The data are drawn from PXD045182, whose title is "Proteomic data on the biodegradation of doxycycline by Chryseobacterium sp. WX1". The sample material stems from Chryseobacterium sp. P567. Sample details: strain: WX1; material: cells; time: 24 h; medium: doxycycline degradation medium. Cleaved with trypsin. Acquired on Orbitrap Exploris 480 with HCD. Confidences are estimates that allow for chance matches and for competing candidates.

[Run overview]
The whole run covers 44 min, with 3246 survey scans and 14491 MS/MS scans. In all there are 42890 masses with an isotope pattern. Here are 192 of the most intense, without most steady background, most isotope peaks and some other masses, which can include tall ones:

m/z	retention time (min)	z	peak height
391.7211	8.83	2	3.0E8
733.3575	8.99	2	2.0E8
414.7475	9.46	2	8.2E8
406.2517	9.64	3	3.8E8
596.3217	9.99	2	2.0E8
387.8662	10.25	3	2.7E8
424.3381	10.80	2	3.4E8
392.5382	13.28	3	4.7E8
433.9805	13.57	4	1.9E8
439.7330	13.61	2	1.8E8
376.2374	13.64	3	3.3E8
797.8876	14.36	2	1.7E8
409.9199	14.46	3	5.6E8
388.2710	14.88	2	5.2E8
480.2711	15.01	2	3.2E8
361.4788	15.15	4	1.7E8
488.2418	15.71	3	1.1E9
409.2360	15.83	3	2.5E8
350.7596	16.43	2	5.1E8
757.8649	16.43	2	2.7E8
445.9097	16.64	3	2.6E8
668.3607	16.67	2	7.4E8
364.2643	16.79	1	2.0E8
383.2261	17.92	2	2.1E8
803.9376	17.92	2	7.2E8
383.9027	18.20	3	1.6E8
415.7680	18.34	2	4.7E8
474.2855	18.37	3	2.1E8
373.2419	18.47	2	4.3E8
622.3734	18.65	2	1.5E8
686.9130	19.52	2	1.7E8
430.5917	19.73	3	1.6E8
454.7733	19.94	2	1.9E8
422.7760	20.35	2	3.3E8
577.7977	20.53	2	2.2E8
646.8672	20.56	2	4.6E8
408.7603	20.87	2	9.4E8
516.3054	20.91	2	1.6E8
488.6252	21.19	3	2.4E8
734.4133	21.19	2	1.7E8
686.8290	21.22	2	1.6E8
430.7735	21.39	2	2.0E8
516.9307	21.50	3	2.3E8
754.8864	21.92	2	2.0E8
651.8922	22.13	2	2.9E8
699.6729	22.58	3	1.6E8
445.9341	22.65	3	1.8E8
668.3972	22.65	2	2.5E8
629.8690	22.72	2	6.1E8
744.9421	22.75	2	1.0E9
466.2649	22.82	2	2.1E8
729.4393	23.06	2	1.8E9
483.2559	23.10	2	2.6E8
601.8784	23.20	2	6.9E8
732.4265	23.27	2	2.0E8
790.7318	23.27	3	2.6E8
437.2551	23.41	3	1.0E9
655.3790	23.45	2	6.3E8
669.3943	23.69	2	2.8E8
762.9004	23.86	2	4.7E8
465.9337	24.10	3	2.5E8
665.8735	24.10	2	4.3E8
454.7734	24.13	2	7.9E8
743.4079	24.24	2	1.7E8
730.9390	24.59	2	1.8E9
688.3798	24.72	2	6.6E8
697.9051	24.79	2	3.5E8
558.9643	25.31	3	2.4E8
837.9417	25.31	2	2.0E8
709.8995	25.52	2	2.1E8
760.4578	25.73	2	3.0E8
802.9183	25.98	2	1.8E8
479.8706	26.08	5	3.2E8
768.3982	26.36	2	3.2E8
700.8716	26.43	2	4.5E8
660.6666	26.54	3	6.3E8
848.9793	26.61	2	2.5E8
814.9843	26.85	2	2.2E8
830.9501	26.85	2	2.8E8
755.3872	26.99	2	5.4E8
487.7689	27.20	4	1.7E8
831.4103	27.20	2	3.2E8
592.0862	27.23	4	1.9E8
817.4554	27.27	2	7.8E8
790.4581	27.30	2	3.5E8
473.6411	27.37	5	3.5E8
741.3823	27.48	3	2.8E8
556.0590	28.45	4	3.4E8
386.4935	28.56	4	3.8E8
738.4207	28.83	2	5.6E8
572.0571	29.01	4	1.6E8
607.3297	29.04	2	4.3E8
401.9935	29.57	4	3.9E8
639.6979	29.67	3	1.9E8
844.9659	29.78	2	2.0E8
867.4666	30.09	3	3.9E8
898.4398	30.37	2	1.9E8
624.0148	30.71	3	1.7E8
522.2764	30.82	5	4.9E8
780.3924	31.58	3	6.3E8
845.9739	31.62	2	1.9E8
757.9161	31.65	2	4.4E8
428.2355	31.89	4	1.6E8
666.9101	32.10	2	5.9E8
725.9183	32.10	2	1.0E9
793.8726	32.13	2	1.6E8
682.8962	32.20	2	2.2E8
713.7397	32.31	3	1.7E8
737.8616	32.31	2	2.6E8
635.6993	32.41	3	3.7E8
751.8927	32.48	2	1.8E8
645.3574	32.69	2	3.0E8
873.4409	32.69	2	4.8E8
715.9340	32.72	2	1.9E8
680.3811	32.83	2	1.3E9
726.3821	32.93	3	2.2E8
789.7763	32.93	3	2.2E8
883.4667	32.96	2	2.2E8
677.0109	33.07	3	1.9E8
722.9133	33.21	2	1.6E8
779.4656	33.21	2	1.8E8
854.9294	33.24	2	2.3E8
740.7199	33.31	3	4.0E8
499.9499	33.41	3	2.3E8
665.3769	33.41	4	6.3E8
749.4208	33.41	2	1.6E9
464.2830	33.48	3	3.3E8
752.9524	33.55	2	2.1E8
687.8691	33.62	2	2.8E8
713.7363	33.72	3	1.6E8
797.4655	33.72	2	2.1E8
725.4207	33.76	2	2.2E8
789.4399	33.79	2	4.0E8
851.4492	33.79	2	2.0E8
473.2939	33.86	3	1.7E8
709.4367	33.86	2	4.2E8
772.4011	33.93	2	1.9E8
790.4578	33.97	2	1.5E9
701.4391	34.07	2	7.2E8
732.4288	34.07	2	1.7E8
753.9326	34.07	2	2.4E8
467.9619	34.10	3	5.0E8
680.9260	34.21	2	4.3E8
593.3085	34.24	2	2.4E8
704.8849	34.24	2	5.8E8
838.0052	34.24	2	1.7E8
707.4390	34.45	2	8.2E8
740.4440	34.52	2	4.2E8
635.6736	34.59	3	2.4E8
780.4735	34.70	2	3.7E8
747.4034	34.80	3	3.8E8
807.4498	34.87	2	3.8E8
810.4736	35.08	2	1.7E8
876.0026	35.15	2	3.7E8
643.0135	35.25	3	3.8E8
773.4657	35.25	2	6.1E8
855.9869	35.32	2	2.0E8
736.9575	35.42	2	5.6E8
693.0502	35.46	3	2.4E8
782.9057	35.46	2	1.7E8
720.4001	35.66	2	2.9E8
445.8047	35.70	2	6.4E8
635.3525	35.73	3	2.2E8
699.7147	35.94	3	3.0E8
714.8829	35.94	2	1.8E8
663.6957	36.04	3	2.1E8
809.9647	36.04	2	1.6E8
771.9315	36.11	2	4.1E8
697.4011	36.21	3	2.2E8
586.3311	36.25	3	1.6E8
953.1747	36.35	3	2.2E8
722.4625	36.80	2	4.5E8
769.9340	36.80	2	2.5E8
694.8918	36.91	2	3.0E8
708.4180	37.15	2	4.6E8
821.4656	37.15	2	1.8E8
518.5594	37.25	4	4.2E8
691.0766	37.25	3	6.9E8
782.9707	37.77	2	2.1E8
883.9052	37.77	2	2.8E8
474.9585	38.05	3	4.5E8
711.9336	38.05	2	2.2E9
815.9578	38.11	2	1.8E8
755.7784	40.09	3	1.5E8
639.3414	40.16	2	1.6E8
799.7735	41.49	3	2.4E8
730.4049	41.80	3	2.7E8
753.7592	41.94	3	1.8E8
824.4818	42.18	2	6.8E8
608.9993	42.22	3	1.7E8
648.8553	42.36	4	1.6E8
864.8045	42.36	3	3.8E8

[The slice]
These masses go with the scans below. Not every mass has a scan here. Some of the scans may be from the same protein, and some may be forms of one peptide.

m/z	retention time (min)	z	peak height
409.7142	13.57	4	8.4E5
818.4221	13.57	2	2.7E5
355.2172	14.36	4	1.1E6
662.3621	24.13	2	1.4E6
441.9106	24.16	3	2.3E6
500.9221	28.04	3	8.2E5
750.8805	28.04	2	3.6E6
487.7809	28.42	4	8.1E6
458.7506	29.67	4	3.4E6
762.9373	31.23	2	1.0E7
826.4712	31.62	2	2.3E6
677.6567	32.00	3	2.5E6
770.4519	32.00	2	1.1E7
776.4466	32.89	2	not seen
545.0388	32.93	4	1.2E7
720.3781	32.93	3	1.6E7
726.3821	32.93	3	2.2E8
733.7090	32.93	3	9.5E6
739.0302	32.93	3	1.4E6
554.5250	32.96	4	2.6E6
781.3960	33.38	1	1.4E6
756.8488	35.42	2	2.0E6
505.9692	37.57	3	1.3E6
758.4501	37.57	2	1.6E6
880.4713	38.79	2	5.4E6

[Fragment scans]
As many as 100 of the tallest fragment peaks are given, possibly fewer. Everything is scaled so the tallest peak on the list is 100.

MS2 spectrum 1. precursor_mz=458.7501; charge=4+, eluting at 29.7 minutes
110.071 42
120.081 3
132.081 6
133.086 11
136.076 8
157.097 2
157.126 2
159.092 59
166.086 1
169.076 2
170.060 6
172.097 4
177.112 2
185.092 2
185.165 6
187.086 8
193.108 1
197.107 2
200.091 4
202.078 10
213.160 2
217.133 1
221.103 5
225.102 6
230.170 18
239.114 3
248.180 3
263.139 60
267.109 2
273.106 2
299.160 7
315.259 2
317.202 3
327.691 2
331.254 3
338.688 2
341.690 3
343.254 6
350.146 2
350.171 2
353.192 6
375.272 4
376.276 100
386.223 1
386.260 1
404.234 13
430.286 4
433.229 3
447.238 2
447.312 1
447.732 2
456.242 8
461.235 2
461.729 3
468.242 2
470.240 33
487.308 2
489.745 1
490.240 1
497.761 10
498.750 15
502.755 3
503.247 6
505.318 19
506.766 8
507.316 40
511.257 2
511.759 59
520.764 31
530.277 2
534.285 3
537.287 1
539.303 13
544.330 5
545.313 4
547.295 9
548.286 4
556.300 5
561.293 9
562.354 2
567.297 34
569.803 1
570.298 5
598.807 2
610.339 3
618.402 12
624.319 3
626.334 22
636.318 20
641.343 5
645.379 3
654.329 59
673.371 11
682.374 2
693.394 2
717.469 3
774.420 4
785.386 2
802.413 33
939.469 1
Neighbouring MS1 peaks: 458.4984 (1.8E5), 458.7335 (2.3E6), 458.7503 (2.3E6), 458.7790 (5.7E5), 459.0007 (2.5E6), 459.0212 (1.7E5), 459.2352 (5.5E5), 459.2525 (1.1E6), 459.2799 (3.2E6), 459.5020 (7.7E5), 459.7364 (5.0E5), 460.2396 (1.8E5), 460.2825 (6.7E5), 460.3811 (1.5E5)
Marked peaks: 110.071 H immonium, 159.092 W immonium, 221.103 internal-HT-H2O, 230.170 whole tag, 239.114 internal-HT, 267.109 internal-EH, 315.259 a1, 338.688 y3-NH3++, 343.254 b1, 376.276 y1, 430.286 b2, 461.235 b6-H2O++, 461.729 b6-NH3++, 468.242 y9+++, 470.240 b6++, 507.316 y2, 511.759 b7-H2O++, 520.764 b7++, 544.330 b3, 561.293 b8-H2O++, 570.298 b8++, 636.318 y8-NH3++, 645.379 a4, 654.329 b9-H2O++, 673.371 b4, 693.394 y3, 774.420 a5, 785.386 b5-NH3, 802.413 b5, 939.469 b6
Proposed peptide: (+229.16)-LSNEEHTVWMK(+229.16) (98%)
From: Copper chaperone CopZ (SAMN05421785_11260, A0A1N7QIL9, Chryseobacterium gambrini)

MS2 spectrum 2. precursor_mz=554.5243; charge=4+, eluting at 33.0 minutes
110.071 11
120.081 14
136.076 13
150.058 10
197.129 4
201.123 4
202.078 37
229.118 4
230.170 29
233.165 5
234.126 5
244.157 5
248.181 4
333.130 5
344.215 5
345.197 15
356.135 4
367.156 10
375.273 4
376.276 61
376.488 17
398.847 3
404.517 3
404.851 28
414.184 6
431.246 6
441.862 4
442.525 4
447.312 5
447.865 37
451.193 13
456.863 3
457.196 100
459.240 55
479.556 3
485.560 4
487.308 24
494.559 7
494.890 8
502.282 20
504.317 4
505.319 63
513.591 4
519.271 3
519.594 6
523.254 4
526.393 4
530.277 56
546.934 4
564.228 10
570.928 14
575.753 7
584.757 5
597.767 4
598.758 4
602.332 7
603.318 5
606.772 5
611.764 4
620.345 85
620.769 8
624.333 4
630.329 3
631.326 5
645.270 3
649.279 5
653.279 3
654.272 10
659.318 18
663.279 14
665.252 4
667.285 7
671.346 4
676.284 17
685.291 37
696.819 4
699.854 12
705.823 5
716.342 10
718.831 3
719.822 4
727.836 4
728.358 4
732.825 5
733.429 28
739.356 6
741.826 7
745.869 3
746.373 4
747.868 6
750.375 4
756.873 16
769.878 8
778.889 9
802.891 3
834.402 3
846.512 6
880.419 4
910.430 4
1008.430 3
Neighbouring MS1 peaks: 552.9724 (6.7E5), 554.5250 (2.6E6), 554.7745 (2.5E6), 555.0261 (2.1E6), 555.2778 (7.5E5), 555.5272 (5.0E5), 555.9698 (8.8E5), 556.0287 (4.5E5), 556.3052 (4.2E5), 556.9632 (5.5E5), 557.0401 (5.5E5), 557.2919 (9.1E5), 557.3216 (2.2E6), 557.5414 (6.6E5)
Marked peaks: 201.123 internal-LD-CO, 229.118 internal-LD, 230.170 whole tag, 244.157 y2-H2O++, 345.197 b1, 376.276 y1, 431.246 a2, 459.240 b2, 487.308 y2-H2O, 502.282 a3, 505.319 y2, 530.277 b3, 602.332 y3-H2O, 603.318 y3-NH3, 620.345 y3, 631.326 a4, 659.318 b4, 671.346 y9++, 699.854 y10++, 716.342 b5, 733.429 y4, 750.375 y11++, 769.878 y12-H2O++, 778.889 y12++, 834.402 y13-H2O++, 846.512 y5
Proposed peptide: (+229.16)-DNAEGTGSQLEILDEK(+229.16) + a calcium ion in place of two protons (+37.947 Da) (site open) (90%)
From: Beta sliding clamp (dnaN, A0A1Z3W2L5, Chryseobacterium indologenes)

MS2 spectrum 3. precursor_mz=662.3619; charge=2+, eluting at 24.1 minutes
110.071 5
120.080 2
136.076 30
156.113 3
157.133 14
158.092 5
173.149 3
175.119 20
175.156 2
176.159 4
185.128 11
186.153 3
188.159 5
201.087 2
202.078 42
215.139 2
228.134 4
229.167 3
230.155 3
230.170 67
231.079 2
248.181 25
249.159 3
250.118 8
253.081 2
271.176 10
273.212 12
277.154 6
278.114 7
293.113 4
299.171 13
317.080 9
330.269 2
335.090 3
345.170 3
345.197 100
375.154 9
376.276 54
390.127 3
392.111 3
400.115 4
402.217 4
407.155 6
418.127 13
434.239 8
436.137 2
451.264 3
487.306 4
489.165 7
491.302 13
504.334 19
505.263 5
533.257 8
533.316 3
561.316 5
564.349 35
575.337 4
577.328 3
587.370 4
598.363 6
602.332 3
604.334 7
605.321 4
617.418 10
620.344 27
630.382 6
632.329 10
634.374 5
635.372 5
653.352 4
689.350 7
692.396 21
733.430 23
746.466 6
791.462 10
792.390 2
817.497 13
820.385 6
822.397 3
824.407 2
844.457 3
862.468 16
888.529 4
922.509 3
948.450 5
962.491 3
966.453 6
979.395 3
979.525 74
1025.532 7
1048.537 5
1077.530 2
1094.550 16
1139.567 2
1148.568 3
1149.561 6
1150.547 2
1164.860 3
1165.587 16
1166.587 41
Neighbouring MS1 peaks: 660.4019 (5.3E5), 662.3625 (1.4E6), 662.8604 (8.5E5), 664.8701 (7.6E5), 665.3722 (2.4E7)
Marked peaks: 230.170 whole tag, 345.197 b1, 376.276 y1, 402.217 b2, 487.306 y2-NH3, 504.334 y2, 505.263 a3, 533.257 b3, 604.334 a4, 632.329 b4, 635.372 y3, 653.352 parent-H2O++, 689.350 b5, 692.396 y4, 791.462 y5, 792.390 a6, 820.385 b6, 922.509 y6, 948.450 b7, 962.491 y7-NH3, 979.525 y7
Proposed peptide: (+229.16)-N(+0.98)GMVGMQK(+229.16) (99%)
From: Transcription-repair-coupling factor (mfd, A0A411DR78, Chryseobacterium indologenes)

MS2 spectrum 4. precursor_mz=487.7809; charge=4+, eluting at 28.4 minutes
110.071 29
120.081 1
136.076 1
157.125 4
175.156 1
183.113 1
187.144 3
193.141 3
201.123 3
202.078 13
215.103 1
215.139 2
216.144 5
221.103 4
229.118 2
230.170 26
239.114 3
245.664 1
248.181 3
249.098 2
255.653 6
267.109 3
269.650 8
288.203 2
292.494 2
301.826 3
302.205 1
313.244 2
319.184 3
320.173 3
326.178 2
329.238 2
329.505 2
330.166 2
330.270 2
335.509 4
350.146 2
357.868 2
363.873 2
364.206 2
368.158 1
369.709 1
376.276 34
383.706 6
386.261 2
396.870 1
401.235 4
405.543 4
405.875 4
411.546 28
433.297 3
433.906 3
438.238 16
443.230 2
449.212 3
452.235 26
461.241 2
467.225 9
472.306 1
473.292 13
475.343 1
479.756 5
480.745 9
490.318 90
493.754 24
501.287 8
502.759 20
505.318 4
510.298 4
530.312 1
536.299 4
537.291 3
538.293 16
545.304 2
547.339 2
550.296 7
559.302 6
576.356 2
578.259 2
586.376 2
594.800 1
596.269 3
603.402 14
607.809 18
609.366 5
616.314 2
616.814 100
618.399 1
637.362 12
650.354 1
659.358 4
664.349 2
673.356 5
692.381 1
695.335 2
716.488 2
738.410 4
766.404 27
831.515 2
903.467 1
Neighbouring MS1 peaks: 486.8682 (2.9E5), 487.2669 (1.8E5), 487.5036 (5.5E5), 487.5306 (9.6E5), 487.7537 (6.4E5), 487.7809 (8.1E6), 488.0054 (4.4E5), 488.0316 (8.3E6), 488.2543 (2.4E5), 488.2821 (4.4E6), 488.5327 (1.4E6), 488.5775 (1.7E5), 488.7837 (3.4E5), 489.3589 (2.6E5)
Marked peaks: 110.071 H immonium, 187.144 internal-TL-CO, 201.123 internal-VE-CO, 215.139 internal-TL, 221.103 internal-HT-H2O, 229.118 internal-VE, 230.170 whole tag, 239.114 internal-HT, 245.664 y2++, 249.098 internal-EH-H2O, 267.109 internal-EH, 269.650 b4++, 301.826 b7+++, 302.205 y3++, 319.184 b5++, 330.166 internal-TLD, 335.509 b8+++, 350.146 internal-EHT-H2O, 368.158 internal-EHT, 376.276 y1, 383.706 b6++, 401.235 b3, 411.546 b10+++, 443.230 b7-H2O++, 452.235 b7++, 467.225 internal-VEHT, 472.306 y2-H2O, 473.292 y2-NH3, 490.318 y2, 493.754 b8-H2O++, 502.759 b8++, 510.298 a4, 538.293 b4, 550.296 b9-H2O++, 559.302 b9++, 586.376 y3-NH3, 603.402 y3, 607.809 b10-H2O++, 609.366 a5, 616.814 b10++, 637.362 b5, 664.349 b11-H2O++, 673.356 b11++, 716.488 y4, 738.410 a6, 766.404 b6, 831.515 y5, 903.467 b7
Proposed peptide: (+229.16)-GGGHVEHTLDLLNK(+229.16) (99%)
From: beta-lactamase (blaIND, A0A411DN16, Chryseobacterium indologenes)

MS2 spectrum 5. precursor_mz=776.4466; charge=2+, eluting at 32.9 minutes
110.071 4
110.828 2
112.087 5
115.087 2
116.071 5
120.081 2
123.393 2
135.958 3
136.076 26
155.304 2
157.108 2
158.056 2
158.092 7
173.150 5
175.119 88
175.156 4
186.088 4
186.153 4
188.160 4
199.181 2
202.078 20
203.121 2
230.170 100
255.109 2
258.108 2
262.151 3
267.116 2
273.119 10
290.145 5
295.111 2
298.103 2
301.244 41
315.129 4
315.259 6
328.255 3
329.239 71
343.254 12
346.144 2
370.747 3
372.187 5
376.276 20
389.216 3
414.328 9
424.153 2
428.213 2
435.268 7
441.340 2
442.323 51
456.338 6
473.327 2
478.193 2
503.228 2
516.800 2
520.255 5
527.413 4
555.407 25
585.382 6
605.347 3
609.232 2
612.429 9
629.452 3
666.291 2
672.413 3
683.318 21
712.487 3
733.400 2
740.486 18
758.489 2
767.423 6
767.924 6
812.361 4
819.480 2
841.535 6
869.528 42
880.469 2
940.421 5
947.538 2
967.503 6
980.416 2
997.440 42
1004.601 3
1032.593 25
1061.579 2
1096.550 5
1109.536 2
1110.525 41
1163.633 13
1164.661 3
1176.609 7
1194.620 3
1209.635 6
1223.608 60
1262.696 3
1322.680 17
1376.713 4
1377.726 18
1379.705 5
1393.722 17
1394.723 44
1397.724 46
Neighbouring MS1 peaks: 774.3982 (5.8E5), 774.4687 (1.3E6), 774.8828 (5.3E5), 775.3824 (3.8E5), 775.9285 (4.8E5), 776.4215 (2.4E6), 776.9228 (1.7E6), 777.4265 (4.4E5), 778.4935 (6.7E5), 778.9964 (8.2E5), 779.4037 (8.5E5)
Marked peaks: 120.081 F immonium, 230.170 whole tag, 315.259 a1, 343.254 b1, 376.276 y1, 456.338 b2, 585.382 b3, 605.347 y3, 672.413 b4, 733.400 y4, 767.924 parent-NH3++, 819.480 b5, 880.469 y5, 947.538 b6, 967.503 y6, 1061.579 b7, 1096.550 y7, 1176.609 b8, 1209.635 y8
Proposed peptide: (+229.16)-LIESFQNDK(+229.16) (90%)
From: RNA methyltransferase (EG352_17040, A0AAD1DWB9, Chryseobacterium indologenes)
Probable co-eluting peptide: (+229.16)-VIIGQEYMVDR [z=2] - 175.119 y1, 290.145 y2, 389.216 y3, 442.323 b2, 520.255 y4, 555.407 b3, 612.429 b4, 683.318 y5, 740.486 b5, 812.361 y6, 869.528 b6, 940.421 y7, 997.440 y8, 1032.593 b7, 1110.525 y9, 1163.633 b8, 1223.608 y10, 1262.696 b9, 1377.726 b10

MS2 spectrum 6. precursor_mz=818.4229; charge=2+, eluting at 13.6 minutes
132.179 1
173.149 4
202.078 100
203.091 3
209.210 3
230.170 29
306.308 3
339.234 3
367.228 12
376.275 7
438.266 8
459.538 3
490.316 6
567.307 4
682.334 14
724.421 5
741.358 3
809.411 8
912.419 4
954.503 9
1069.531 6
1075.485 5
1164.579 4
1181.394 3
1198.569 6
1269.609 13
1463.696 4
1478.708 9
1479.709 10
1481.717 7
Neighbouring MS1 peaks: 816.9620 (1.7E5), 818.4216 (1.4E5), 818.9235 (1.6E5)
Marked peaks: 230.170 whole tag, 339.234 a1, 367.228 b1, 376.275 y1, 438.266 b2, 490.316 y2, 567.307 b3, 682.334 b4, 724.421 y4, 809.411 parent-H2O++, 912.419 b6, 954.503 y6, 1069.531 y7, 1075.485 b7, 1198.569 y8, 1269.609 y9
Proposed peptide: (+229.16)-HAEDTEYANK(+229.16) (99%)
From: Beta sliding clamp (dnaN, A0A1Z3W2L5, Chryseobacterium indologenes)

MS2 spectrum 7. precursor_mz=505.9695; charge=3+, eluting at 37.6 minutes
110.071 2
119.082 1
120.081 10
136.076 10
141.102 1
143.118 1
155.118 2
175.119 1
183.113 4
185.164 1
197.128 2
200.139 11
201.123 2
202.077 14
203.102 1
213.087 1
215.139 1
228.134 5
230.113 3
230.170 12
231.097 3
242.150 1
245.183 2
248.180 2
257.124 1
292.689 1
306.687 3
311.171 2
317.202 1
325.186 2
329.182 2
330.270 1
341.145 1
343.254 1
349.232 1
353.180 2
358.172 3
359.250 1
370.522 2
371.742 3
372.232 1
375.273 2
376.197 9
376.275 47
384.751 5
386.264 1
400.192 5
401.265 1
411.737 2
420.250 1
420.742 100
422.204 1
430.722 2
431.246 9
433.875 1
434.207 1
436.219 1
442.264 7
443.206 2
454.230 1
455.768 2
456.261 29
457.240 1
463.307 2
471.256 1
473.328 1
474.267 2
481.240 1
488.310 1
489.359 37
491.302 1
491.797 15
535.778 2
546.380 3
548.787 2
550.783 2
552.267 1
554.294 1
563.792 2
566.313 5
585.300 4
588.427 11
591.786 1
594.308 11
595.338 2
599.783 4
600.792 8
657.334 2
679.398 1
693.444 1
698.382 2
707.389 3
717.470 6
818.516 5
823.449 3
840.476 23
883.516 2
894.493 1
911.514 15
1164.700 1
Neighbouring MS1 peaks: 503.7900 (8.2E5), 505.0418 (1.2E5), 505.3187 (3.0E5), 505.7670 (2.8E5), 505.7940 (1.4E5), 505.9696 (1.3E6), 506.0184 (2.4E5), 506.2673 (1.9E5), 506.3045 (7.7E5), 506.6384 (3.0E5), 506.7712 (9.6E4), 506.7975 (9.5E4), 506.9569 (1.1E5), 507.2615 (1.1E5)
Marked peaks: 200.139 a2, 228.134 b2, 230.170 whole tag, 245.183 y2++, 311.171 b3-H2O, 329.182 b3, 358.172 internal-TQQ, 359.250 y1-NH3, 376.275 y1, 457.240 b4, 471.256 internal-LTQQ, 489.359 y2, 585.300 b5, 588.427 y3, 698.382 b6, 717.470 y4, 818.516 y5
Proposed peptide: NLTQQLTEVLK(+229.16) (99%)
From: Glycosyl transferase family 1 (EU348_03915, A0A411DJ33, Chryseobacterium indologenes)

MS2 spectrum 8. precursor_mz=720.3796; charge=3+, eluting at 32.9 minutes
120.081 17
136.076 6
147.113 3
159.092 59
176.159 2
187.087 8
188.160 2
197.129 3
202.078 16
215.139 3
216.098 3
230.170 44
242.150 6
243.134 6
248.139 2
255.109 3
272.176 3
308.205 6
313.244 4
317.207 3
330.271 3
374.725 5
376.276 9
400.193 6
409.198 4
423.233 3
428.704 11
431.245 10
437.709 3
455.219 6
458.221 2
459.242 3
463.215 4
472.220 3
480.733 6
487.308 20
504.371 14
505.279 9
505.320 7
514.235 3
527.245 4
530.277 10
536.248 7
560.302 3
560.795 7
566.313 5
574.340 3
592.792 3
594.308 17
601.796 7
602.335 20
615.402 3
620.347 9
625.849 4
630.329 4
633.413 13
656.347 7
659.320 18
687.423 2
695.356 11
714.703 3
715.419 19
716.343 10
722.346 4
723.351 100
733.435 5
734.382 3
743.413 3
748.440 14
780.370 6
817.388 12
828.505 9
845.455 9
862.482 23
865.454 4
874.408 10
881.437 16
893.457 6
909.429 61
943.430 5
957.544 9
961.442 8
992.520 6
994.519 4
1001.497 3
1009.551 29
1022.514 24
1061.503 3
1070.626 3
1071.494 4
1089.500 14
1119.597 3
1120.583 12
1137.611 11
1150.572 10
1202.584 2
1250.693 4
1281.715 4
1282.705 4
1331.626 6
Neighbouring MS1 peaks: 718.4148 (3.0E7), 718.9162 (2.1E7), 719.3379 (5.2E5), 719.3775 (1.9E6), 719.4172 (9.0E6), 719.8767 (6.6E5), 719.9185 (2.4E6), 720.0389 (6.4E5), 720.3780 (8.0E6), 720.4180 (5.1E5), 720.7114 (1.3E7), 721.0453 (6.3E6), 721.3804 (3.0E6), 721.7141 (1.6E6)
Marked peaks: -
Proposed peptide: no reliable match

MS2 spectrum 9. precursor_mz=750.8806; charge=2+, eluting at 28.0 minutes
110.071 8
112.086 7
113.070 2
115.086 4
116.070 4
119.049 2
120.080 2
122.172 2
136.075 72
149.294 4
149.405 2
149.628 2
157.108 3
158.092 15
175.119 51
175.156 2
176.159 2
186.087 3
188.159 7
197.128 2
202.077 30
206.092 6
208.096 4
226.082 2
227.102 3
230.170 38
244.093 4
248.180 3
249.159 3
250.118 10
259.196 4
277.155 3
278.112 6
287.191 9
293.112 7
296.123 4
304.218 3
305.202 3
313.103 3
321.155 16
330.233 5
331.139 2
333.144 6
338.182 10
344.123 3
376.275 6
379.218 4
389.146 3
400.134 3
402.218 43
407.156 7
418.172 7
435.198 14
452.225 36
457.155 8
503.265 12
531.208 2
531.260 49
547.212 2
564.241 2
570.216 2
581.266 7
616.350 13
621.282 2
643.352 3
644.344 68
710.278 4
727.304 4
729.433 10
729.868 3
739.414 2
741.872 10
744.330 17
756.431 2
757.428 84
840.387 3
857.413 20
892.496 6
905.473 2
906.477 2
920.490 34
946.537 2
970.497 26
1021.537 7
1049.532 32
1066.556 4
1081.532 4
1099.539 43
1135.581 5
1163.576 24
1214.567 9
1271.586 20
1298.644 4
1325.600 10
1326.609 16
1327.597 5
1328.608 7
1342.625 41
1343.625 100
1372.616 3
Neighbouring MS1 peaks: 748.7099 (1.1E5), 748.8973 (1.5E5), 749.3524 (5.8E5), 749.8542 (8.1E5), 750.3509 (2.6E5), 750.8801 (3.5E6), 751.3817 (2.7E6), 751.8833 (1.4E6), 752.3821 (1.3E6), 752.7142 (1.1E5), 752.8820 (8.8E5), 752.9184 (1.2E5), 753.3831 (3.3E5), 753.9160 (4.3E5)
Marked peaks: 112.086 R-NH3 immonium, 136.075 Y immonium, 157.108 y1-H2O, 158.092 y1-NH3, 175.119 y1, 226.082 internal-EN-H2O, 230.170 whole tag, 244.093 internal-EN, 249.159 internal-LY-CO, 250.118 internal-NY-CO, 259.196 a1, 277.155 internal-LY, 278.112 internal-NY, 287.191 b1, 293.112 internal-YE, 321.155 y2-NH3, 338.182 y2, 389.146 internal-YEN-H2O, 402.218 b2, 407.156 internal-YEN, 435.198 y3-NH3, 452.225 y3, 503.265 a3, 531.260 b3, 564.241 y4-NH3, 570.216 internal-YENY, 581.266 y4, 616.350 a4, 644.344 b4, 727.304 y5-NH3, 729.433 a5, 739.414 b5-H2O, 741.872 parent-H2O++, 744.330 y5, 757.428 b5, 840.387 y6-NH3, 857.413 y6, 892.496 a6, 920.490 b6, 970.497 y7, 1021.537 a7, 1049.532 b7, 1081.532 y8-H2O, 1099.539 y8, 1135.581 a8, 1163.576 b8, 1214.567 y9
Proposed peptide: (+229.16)-GDEILYENYR (99%)
From: Serine hydrolase (EG352_13575, A0A3G5YXZ4, Chryseobacterium indologenes)

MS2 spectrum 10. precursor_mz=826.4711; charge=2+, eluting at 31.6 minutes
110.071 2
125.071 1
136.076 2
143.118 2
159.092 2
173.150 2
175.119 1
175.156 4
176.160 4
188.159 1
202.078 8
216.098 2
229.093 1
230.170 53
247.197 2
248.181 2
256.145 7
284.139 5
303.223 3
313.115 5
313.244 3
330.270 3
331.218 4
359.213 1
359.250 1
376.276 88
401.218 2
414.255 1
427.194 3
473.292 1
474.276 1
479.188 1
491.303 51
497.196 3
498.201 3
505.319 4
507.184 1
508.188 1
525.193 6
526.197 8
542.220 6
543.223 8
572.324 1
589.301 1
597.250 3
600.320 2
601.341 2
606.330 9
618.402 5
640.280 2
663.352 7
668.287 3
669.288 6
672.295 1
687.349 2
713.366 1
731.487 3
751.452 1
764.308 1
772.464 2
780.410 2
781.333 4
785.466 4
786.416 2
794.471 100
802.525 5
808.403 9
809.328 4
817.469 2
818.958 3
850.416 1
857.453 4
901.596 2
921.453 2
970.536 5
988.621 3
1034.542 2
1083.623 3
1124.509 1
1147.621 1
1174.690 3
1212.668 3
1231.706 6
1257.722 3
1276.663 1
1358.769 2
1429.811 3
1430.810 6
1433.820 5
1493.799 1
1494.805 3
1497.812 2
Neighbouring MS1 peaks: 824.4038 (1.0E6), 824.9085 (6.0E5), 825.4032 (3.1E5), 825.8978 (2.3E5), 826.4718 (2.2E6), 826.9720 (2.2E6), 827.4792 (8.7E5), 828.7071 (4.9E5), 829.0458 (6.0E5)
Marked peaks: 230.170 whole tag, 303.223 a1, 331.218 b1, 359.250 y1-NH3, 376.276 y1, 414.255 b2-CH4SO, 505.319 y2, 600.320 b4-CH4SO, 618.402 y3, 687.349 b5-CH4SO, 731.487 y4, 786.416 b6-CH4SO, 794.471 parent-CH4SO++, 802.525 y5, 817.469 parent-H2O++, 850.416 b6, 857.453 b7-CH4SO, 901.596 y6, 921.453 b7, 970.536 b8-CH4SO, 988.621 y7, 1034.542 b8, 1083.623 b9-CH4SO, 1147.621 b9, 1174.690 y9, 1212.668 b10-CH4SO, 1257.722 y10-CH4SO, 1276.663 b10
Proposed peptide: (+229.16)-TM(+15.99)GESVALLEK(+229.16) (99%)
From: a variant or close relative of Amidohydrolase (EG352_02010, A0AAD1DU10, Chryseobacterium indologenes)

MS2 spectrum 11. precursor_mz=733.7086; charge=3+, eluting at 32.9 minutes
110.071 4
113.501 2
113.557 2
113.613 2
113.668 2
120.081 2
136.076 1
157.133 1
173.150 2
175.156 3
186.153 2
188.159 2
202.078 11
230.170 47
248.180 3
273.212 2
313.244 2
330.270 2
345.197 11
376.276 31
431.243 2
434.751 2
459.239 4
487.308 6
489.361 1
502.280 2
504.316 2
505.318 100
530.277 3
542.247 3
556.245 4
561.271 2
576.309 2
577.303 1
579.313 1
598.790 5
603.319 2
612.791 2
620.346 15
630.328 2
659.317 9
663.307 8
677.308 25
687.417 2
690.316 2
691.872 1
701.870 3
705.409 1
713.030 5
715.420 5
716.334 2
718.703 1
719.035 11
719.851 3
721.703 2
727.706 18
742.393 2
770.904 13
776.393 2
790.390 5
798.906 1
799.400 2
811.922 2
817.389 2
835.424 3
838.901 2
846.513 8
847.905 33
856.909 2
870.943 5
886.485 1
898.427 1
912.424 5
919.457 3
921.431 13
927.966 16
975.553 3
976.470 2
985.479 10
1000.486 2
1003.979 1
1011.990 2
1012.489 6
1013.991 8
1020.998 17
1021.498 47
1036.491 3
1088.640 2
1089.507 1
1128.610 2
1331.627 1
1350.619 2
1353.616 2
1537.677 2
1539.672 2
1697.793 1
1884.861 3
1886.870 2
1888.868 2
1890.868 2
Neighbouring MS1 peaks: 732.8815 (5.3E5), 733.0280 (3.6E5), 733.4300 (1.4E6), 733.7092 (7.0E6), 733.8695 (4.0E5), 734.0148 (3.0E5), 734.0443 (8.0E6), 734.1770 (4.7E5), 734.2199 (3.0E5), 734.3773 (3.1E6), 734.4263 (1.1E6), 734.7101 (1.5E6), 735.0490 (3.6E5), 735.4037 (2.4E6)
Relative to scan 2, the neutral mass is about 15.96 Da lighter. Recurring here: that scan's b2, b3, b4, b5, y1, y2, y3 and y5. Moved by the same mass, divided by the ion's charge: that scan's y10++ to 691.872, y11++ to 742.393, y12++ to 770.904.
Marked peaks: 230.170 whole tag, 345.197 b1, 376.276 y1, 431.243 a2, 459.239 b2, 487.308 y2-H2O, 502.280 a3, 505.318 y2, 530.277 b3, 603.319 y3-NH3, 620.346 y3, 659.317 b4, 691.872 y10++, 715.420 y4-H2O, 716.334 b5, 727.706 parent-H2O+++, 742.393 y11++, 770.904 y12++, 817.389 b6, 835.424 y13++, 846.513 y5, 870.943 y14++, 919.457 y15-NH3++, 927.966 y15++, 1089.507 b9, 1353.616 b11
Proposed peptide: (+229.16)-DNAEGTGSQLEILDEK(+229.16) plus a sodium ion in place of a proton (+21.982 Da), site not determined (90%)
From: Beta sliding clamp (dnaN, A0A1Z3W2L5, Chryseobacterium indologenes)

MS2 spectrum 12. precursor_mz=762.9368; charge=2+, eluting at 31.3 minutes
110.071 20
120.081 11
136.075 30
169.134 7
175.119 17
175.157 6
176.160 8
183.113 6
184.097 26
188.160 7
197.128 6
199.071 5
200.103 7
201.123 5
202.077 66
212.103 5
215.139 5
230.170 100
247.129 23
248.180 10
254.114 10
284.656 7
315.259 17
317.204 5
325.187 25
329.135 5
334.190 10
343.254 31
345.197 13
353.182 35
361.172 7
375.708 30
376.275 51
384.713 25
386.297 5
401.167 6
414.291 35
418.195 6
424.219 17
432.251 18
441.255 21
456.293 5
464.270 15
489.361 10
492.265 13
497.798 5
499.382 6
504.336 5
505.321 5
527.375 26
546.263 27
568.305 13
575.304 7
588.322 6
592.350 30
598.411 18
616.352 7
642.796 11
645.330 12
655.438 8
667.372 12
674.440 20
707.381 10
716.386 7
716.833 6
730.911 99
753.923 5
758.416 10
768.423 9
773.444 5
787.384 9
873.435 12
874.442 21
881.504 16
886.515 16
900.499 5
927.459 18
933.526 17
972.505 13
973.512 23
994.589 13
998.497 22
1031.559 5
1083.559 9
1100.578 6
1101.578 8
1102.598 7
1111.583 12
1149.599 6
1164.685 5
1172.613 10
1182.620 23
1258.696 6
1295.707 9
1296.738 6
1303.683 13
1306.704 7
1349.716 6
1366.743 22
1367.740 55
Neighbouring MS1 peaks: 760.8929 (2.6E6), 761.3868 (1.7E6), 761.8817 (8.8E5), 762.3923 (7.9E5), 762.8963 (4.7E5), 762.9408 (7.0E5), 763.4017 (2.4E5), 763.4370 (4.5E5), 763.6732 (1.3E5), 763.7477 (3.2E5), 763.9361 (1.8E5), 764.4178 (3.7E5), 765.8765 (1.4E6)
Marked peaks: 136.075 Y immonium, 230.170 whole tag, 315.259 a1, 343.254 b1, 376.275 y1, 386.297 a2, 414.291 b2, 499.382 a3, 505.321 y2, 527.375 b3, 592.350 y3, 598.411 b4, 655.438 b5, 707.381 y4, 927.459 y6, 933.526 b7, 998.497 y7, 1111.583 y8, 1149.599 b9, 1182.620 y9
Proposed peptide: (+229.16)-IALAGYDSEK(+229.16) (99%)
From: Copper chaperone CopZ (SAMN05421785_11260, A0A1N7QIL9, Chryseobacterium gambrini)

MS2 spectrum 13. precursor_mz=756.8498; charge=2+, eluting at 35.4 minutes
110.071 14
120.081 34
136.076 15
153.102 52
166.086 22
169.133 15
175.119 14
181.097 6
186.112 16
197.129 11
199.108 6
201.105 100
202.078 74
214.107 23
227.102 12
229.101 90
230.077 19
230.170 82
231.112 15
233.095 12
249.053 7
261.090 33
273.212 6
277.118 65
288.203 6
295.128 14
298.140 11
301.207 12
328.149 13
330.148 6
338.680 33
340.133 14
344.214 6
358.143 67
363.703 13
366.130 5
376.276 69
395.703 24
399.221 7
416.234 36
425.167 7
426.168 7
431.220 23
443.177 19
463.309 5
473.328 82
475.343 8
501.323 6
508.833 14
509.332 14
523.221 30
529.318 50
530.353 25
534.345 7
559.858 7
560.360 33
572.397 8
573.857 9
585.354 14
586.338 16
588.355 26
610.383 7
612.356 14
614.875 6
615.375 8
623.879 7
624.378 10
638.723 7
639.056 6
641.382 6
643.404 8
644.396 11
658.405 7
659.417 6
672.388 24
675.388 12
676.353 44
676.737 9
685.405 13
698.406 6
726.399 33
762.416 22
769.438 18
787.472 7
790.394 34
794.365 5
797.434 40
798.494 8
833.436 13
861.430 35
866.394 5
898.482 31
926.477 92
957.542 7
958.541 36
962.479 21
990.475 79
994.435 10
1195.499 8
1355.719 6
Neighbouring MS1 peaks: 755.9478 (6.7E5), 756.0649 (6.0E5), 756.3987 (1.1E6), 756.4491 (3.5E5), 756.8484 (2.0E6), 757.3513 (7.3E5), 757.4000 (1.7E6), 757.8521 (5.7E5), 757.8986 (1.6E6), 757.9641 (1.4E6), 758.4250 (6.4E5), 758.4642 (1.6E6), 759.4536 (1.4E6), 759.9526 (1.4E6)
Marked peaks: 120.081 F immonium, 166.086 y1, 230.170 whole tag, 273.212 a1, 277.118 y2-H2O, 295.128 y2, 298.140 internal-AEP, 301.207 b1, 340.133 internal-EPM-H2O, 358.143 internal-EPM, 416.234 b2, 426.168 y3, 501.323 a3, 523.221 y4, 529.318 b3, 612.356 b4-CH4SO, 676.353 b4, 726.399 b5-CH4SO, 790.394 b5, 797.434 b6-CH4SO, 833.436 a6, 861.430 b6, 926.477 b7-CH4SO, 962.479 a7, 990.475 b7
Proposed peptide: (+229.16)-ADLM(+15.99)NAEPMEF (99%)
From: Beta sliding clamp (dnaN, A0A1Z3W2L5, Chryseobacterium indologenes)

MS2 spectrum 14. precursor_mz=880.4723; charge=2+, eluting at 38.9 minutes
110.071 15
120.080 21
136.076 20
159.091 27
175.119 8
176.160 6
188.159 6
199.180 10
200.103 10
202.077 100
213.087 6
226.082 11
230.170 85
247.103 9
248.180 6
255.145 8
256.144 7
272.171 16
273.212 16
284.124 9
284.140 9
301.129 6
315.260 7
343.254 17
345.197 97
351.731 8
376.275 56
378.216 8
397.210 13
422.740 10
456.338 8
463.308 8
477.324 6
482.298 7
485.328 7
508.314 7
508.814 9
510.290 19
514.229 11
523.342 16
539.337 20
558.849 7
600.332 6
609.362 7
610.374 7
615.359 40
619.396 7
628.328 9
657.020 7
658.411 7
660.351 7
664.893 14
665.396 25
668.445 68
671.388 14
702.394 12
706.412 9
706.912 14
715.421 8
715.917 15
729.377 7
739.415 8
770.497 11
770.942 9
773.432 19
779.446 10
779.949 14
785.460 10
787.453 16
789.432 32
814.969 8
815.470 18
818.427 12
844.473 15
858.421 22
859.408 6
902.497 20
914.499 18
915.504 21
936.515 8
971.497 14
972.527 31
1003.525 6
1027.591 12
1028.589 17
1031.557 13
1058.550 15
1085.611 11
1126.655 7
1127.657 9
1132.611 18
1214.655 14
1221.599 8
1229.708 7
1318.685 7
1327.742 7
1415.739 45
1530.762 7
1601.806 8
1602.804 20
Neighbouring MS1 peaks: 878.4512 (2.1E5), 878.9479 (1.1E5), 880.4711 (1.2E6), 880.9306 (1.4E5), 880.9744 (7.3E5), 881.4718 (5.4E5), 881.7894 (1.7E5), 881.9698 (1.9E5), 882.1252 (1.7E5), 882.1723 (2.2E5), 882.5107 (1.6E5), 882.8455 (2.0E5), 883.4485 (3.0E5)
Marked peaks: 136.076 Y immonium, 159.091 W immonium, 230.170 whole tag, 345.197 b1, 376.275 y1, 514.229 internal-PWTE, 539.337 y2, 600.332 a3, 628.328 b3, 702.394 y3, 729.377 b4, 789.432 y4, 858.421 b5, 971.497 b6, 1031.557 y6, 1132.611 y7, 1221.599 b8, 1318.685 y8, 1415.739 y9
Proposed peptide: (+229.16)-DPWTEISYYK(+229.16) (99%)
From: Glycosyl transferase family 1 (EU348_03915, A0A411DJ33, Chryseobacterium indologenes)

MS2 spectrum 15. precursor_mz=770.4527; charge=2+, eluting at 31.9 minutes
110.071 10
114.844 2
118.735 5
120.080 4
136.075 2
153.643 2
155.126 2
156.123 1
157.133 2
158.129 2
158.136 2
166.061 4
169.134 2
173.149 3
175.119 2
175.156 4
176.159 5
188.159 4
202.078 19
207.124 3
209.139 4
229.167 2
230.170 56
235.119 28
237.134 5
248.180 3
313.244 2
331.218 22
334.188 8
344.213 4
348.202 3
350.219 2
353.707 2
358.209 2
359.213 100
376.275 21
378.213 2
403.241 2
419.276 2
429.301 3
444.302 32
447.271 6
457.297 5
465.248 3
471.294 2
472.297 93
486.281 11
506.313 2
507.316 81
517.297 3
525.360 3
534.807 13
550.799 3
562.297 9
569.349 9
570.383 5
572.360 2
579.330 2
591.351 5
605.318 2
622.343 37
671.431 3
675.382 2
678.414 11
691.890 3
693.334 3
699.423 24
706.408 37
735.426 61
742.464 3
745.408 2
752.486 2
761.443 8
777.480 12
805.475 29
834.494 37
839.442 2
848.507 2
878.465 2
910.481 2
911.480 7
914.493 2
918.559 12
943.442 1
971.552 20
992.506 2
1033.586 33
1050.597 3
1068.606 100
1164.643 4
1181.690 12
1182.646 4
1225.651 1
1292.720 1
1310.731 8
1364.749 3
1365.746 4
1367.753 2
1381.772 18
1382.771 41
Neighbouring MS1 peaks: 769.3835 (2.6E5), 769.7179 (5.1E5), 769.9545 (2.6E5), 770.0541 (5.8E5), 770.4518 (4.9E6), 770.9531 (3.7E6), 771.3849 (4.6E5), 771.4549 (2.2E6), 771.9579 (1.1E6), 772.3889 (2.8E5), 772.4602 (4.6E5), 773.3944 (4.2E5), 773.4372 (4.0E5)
Marked peaks: 110.071 H immonium, 207.124 internal-PH-CO, 209.139 internal-HV-CO, 230.170 whole tag, 235.119 internal-PH, 237.134 internal-HV, 331.218 a1, 334.188 internal-PHV, 348.202 internal-LPH, 350.219 internal-HVI, 353.707 b4++, 359.213 b1, 376.275 y1, 403.241 b5++, 444.302 a2, 447.271 internal-LPHV, 465.248 internal-HVID, 472.297 b2, 486.281 y6++, 507.316 y2, 517.297 b7++, 534.807 y7++, 562.297 internal-PHVID, 569.349 b3, 591.351 y8++, 605.318 y3-NH3, 622.343 y3, 678.414 a4, 693.334 internal-PHVIDM, 706.408 b4, 735.426 y4, 761.443 parent-H2O++, 777.480 a5, 805.475 b5, 834.494 y5, 918.559 b6, 971.552 y6, 1033.586 b7, 1050.597 y7-H2O, 1068.606 y7, 1181.690 y8
Proposed peptide: (+229.16)-ELPHVIDMK(+229.16) (99%)
From: Signal peptidase I (lepB, A0A411DQV7, Chryseobacterium indologenes)

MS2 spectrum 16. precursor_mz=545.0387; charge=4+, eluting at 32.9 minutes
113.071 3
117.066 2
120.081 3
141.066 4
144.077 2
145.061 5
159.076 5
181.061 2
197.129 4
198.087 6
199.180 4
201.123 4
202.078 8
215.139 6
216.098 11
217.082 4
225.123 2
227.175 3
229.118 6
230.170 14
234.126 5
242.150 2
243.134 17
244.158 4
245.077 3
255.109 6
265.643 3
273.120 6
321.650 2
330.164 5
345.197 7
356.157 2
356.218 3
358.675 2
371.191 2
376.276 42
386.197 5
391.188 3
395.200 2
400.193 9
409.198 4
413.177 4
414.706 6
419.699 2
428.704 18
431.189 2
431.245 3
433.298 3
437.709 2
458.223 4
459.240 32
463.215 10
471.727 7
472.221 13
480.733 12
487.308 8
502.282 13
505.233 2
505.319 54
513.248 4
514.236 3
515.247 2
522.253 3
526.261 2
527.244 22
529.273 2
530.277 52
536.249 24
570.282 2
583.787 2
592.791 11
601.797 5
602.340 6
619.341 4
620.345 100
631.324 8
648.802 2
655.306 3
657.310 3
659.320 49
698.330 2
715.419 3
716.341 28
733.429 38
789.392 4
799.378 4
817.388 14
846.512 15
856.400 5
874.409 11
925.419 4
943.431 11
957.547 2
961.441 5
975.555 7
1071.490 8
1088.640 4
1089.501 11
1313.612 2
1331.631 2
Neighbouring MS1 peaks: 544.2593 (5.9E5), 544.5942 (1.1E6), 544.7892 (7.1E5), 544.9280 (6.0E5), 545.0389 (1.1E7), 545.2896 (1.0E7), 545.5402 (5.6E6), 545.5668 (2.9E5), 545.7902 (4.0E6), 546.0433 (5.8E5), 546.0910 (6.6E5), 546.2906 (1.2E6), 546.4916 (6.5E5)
Against scan 11, the neutral mass is about 21.98 Da lighter. The peaks in common include that scan's b4, b5, b6, b9, y1, y2, y3 and y5. Shifted by that mass: that scan's b11 to 1331.631.
Marked peaks: 117.066 internal-GS-CO, 141.066 internal-GT-H2O, 145.061 internal-GS, 159.076 internal-GT, 198.087 internal-SQ-H2O, 199.180 internal-IL-CO, 201.123 internal-LD-CO, 215.139 internal-LE-CO, 216.098 internal-SQ, 217.082 internal-DE-CO, 225.123 internal-LE-H2O, 227.175 internal-IL, 229.118 internal-LD, 230.170 whole tag, 242.150 internal-QL, 243.134 internal-LE, 244.158 y2-H2O++, 245.077 internal-DE, 255.109 internal-GSQ-H2O, 273.120 internal-GSQ, 345.197 b1, 356.218 internal-LEI, 371.191 internal-QLE, 376.276 y1, 431.245 a2, 458.223 internal-SQLE, 459.240 b2, 487.308 y2-H2O, 502.282 a3, 505.319 y2, 513.248 b3-NH3, 530.277 b3, 602.340 y3-H2O, 620.345 y3, 631.324 a4, 659.320 b4, 698.330 b5-H2O, 715.419 y4-H2O, 716.341 b5, 733.429 y4, 789.392 a6, 799.378 b6-H2O, 817.388 b6, 846.512 y5, 856.400 b7-H2O, 874.409 b7, 943.431 b8-H2O, 957.547 y6-H2O, 961.441 b8, 975.555 y6, 1071.490 b9-H2O, 1088.640 y7, 1089.501 b9, 1313.612 b11-H2O, 1331.631 b11
Proposed peptide: (+229.16)-DNAEGTGSQLEILDEK(+229.16) (99%)
From: Beta sliding clamp (dnaN, A0A1Z3W2L5, Chryseobacterium indologenes)

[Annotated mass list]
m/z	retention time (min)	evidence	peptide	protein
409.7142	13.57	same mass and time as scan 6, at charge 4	(+229.16)-HAEDTEYANK(+229.16)	dnaN
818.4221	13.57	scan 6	(+229.16)-HAEDTEYANK(+229.16)	dnaN
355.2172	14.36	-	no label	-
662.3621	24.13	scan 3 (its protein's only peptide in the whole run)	(+229.16)-N(+0.98)GMVGMQK(+229.16)	mfd (rests on one peptide)
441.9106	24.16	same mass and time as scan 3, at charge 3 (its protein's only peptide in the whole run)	(+229.16)-N(+0.98)GMVGMQK(+229.16)	mfd (rests on one peptide)
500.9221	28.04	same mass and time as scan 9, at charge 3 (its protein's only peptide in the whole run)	(+229.16)-GDEILYENYR	Serine hydrolase (A0A3G5YXZ4) (rests on one peptide)
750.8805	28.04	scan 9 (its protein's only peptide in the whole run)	(+229.16)-GDEILYENYR	Serine hydrolase (A0A3G5YXZ4) (rests on one peptide)
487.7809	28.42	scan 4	(+229.16)-GGGHVEHTLDLLNK(+229.16)	blaIND
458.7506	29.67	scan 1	(+229.16)-LSNEEHTVWMK(+229.16)	Copper chaperone CopZ (A0A1N7QIL9)
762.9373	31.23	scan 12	(+229.16)-IALAGYDSEK(+229.16)	Copper chaperone CopZ (A0A1N7QIL9)
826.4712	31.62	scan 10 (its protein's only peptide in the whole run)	(+229.16)-TM(+15.99)GESVALLEK(+229.16)	a variant or close relative of Amidohydrolase (A0AAD1DU10) (rests on one peptide)
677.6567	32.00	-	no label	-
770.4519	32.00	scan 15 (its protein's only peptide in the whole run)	(+229.16)-ELPHVIDMK(+229.16)	lepB (rests on one peptide)
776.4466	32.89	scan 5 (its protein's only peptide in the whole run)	(+229.16)-LIESFQNDK(+229.16)	RNA methyltransferase (A0AAD1DWB9) (rests on one peptide)
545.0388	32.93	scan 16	(+229.16)-DNAEGTGSQLEILDEK(+229.16)	dnaN
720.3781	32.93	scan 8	no label	-
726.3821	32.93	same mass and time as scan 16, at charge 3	(+229.16)-DNAEGTGSQLEILDEK(+229.16)	dnaN
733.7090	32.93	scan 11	(+229.16)-DNAEGTGSQLEILDEK(+229.16) + a sodium ion in place of a proton (+21.982 Da) (site open)	dnaN
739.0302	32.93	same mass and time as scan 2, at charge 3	(+229.16)-DNAEGTGSQLEILDEK(+229.16) plus a calcium ion in place of two protons (+37.947 Da), site not determined	dnaN
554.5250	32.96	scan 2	(+229.16)-DNAEGTGSQLEILDEK(+229.16) with a calcium ion in place of two protons (+37.947 Da) (unlocalised)	dnaN
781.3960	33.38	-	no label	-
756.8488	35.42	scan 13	(+229.16)-ADLM(+15.99)NAEPMEF	dnaN
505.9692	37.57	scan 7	NLTQQLTEVLK(+229.16)	Glycosyl transferase family 1 (A0A411DJ33)
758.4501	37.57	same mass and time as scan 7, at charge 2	NLTQQLTEVLK(+229.16)	Glycosyl transferase family 1 (A0A411DJ33)
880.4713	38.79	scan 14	(+229.16)-DPWTEISYYK(+229.16)	Glycosyl transferase family 1 (A0A411DJ33)

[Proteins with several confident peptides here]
- Scans 1 and 12: 2 peptides of Copper chaperone CopZ (SAMN05421785_11260, A0A1N7QIL9, Chryseobacterium gambrini). These scans cover residues 84-93 and 194-204 of its 294 residues.
- Scans 2, 6, 11, 13 and 16: 3 peptides of Beta sliding clamp (dnaN, A0A1Z3W2L5, Chryseobacterium indologenes). These scans cover residues 92-107, 187-197 and 297-306 of its 376 residues.
- Scans 7 and 14: 2 peptides of Glycosyl transferase family 1 (EU348_03915, A0A411DJ33, Chryseobacterium indologenes). These scans cover residues 172-181 and 427-437 of its 437 residues.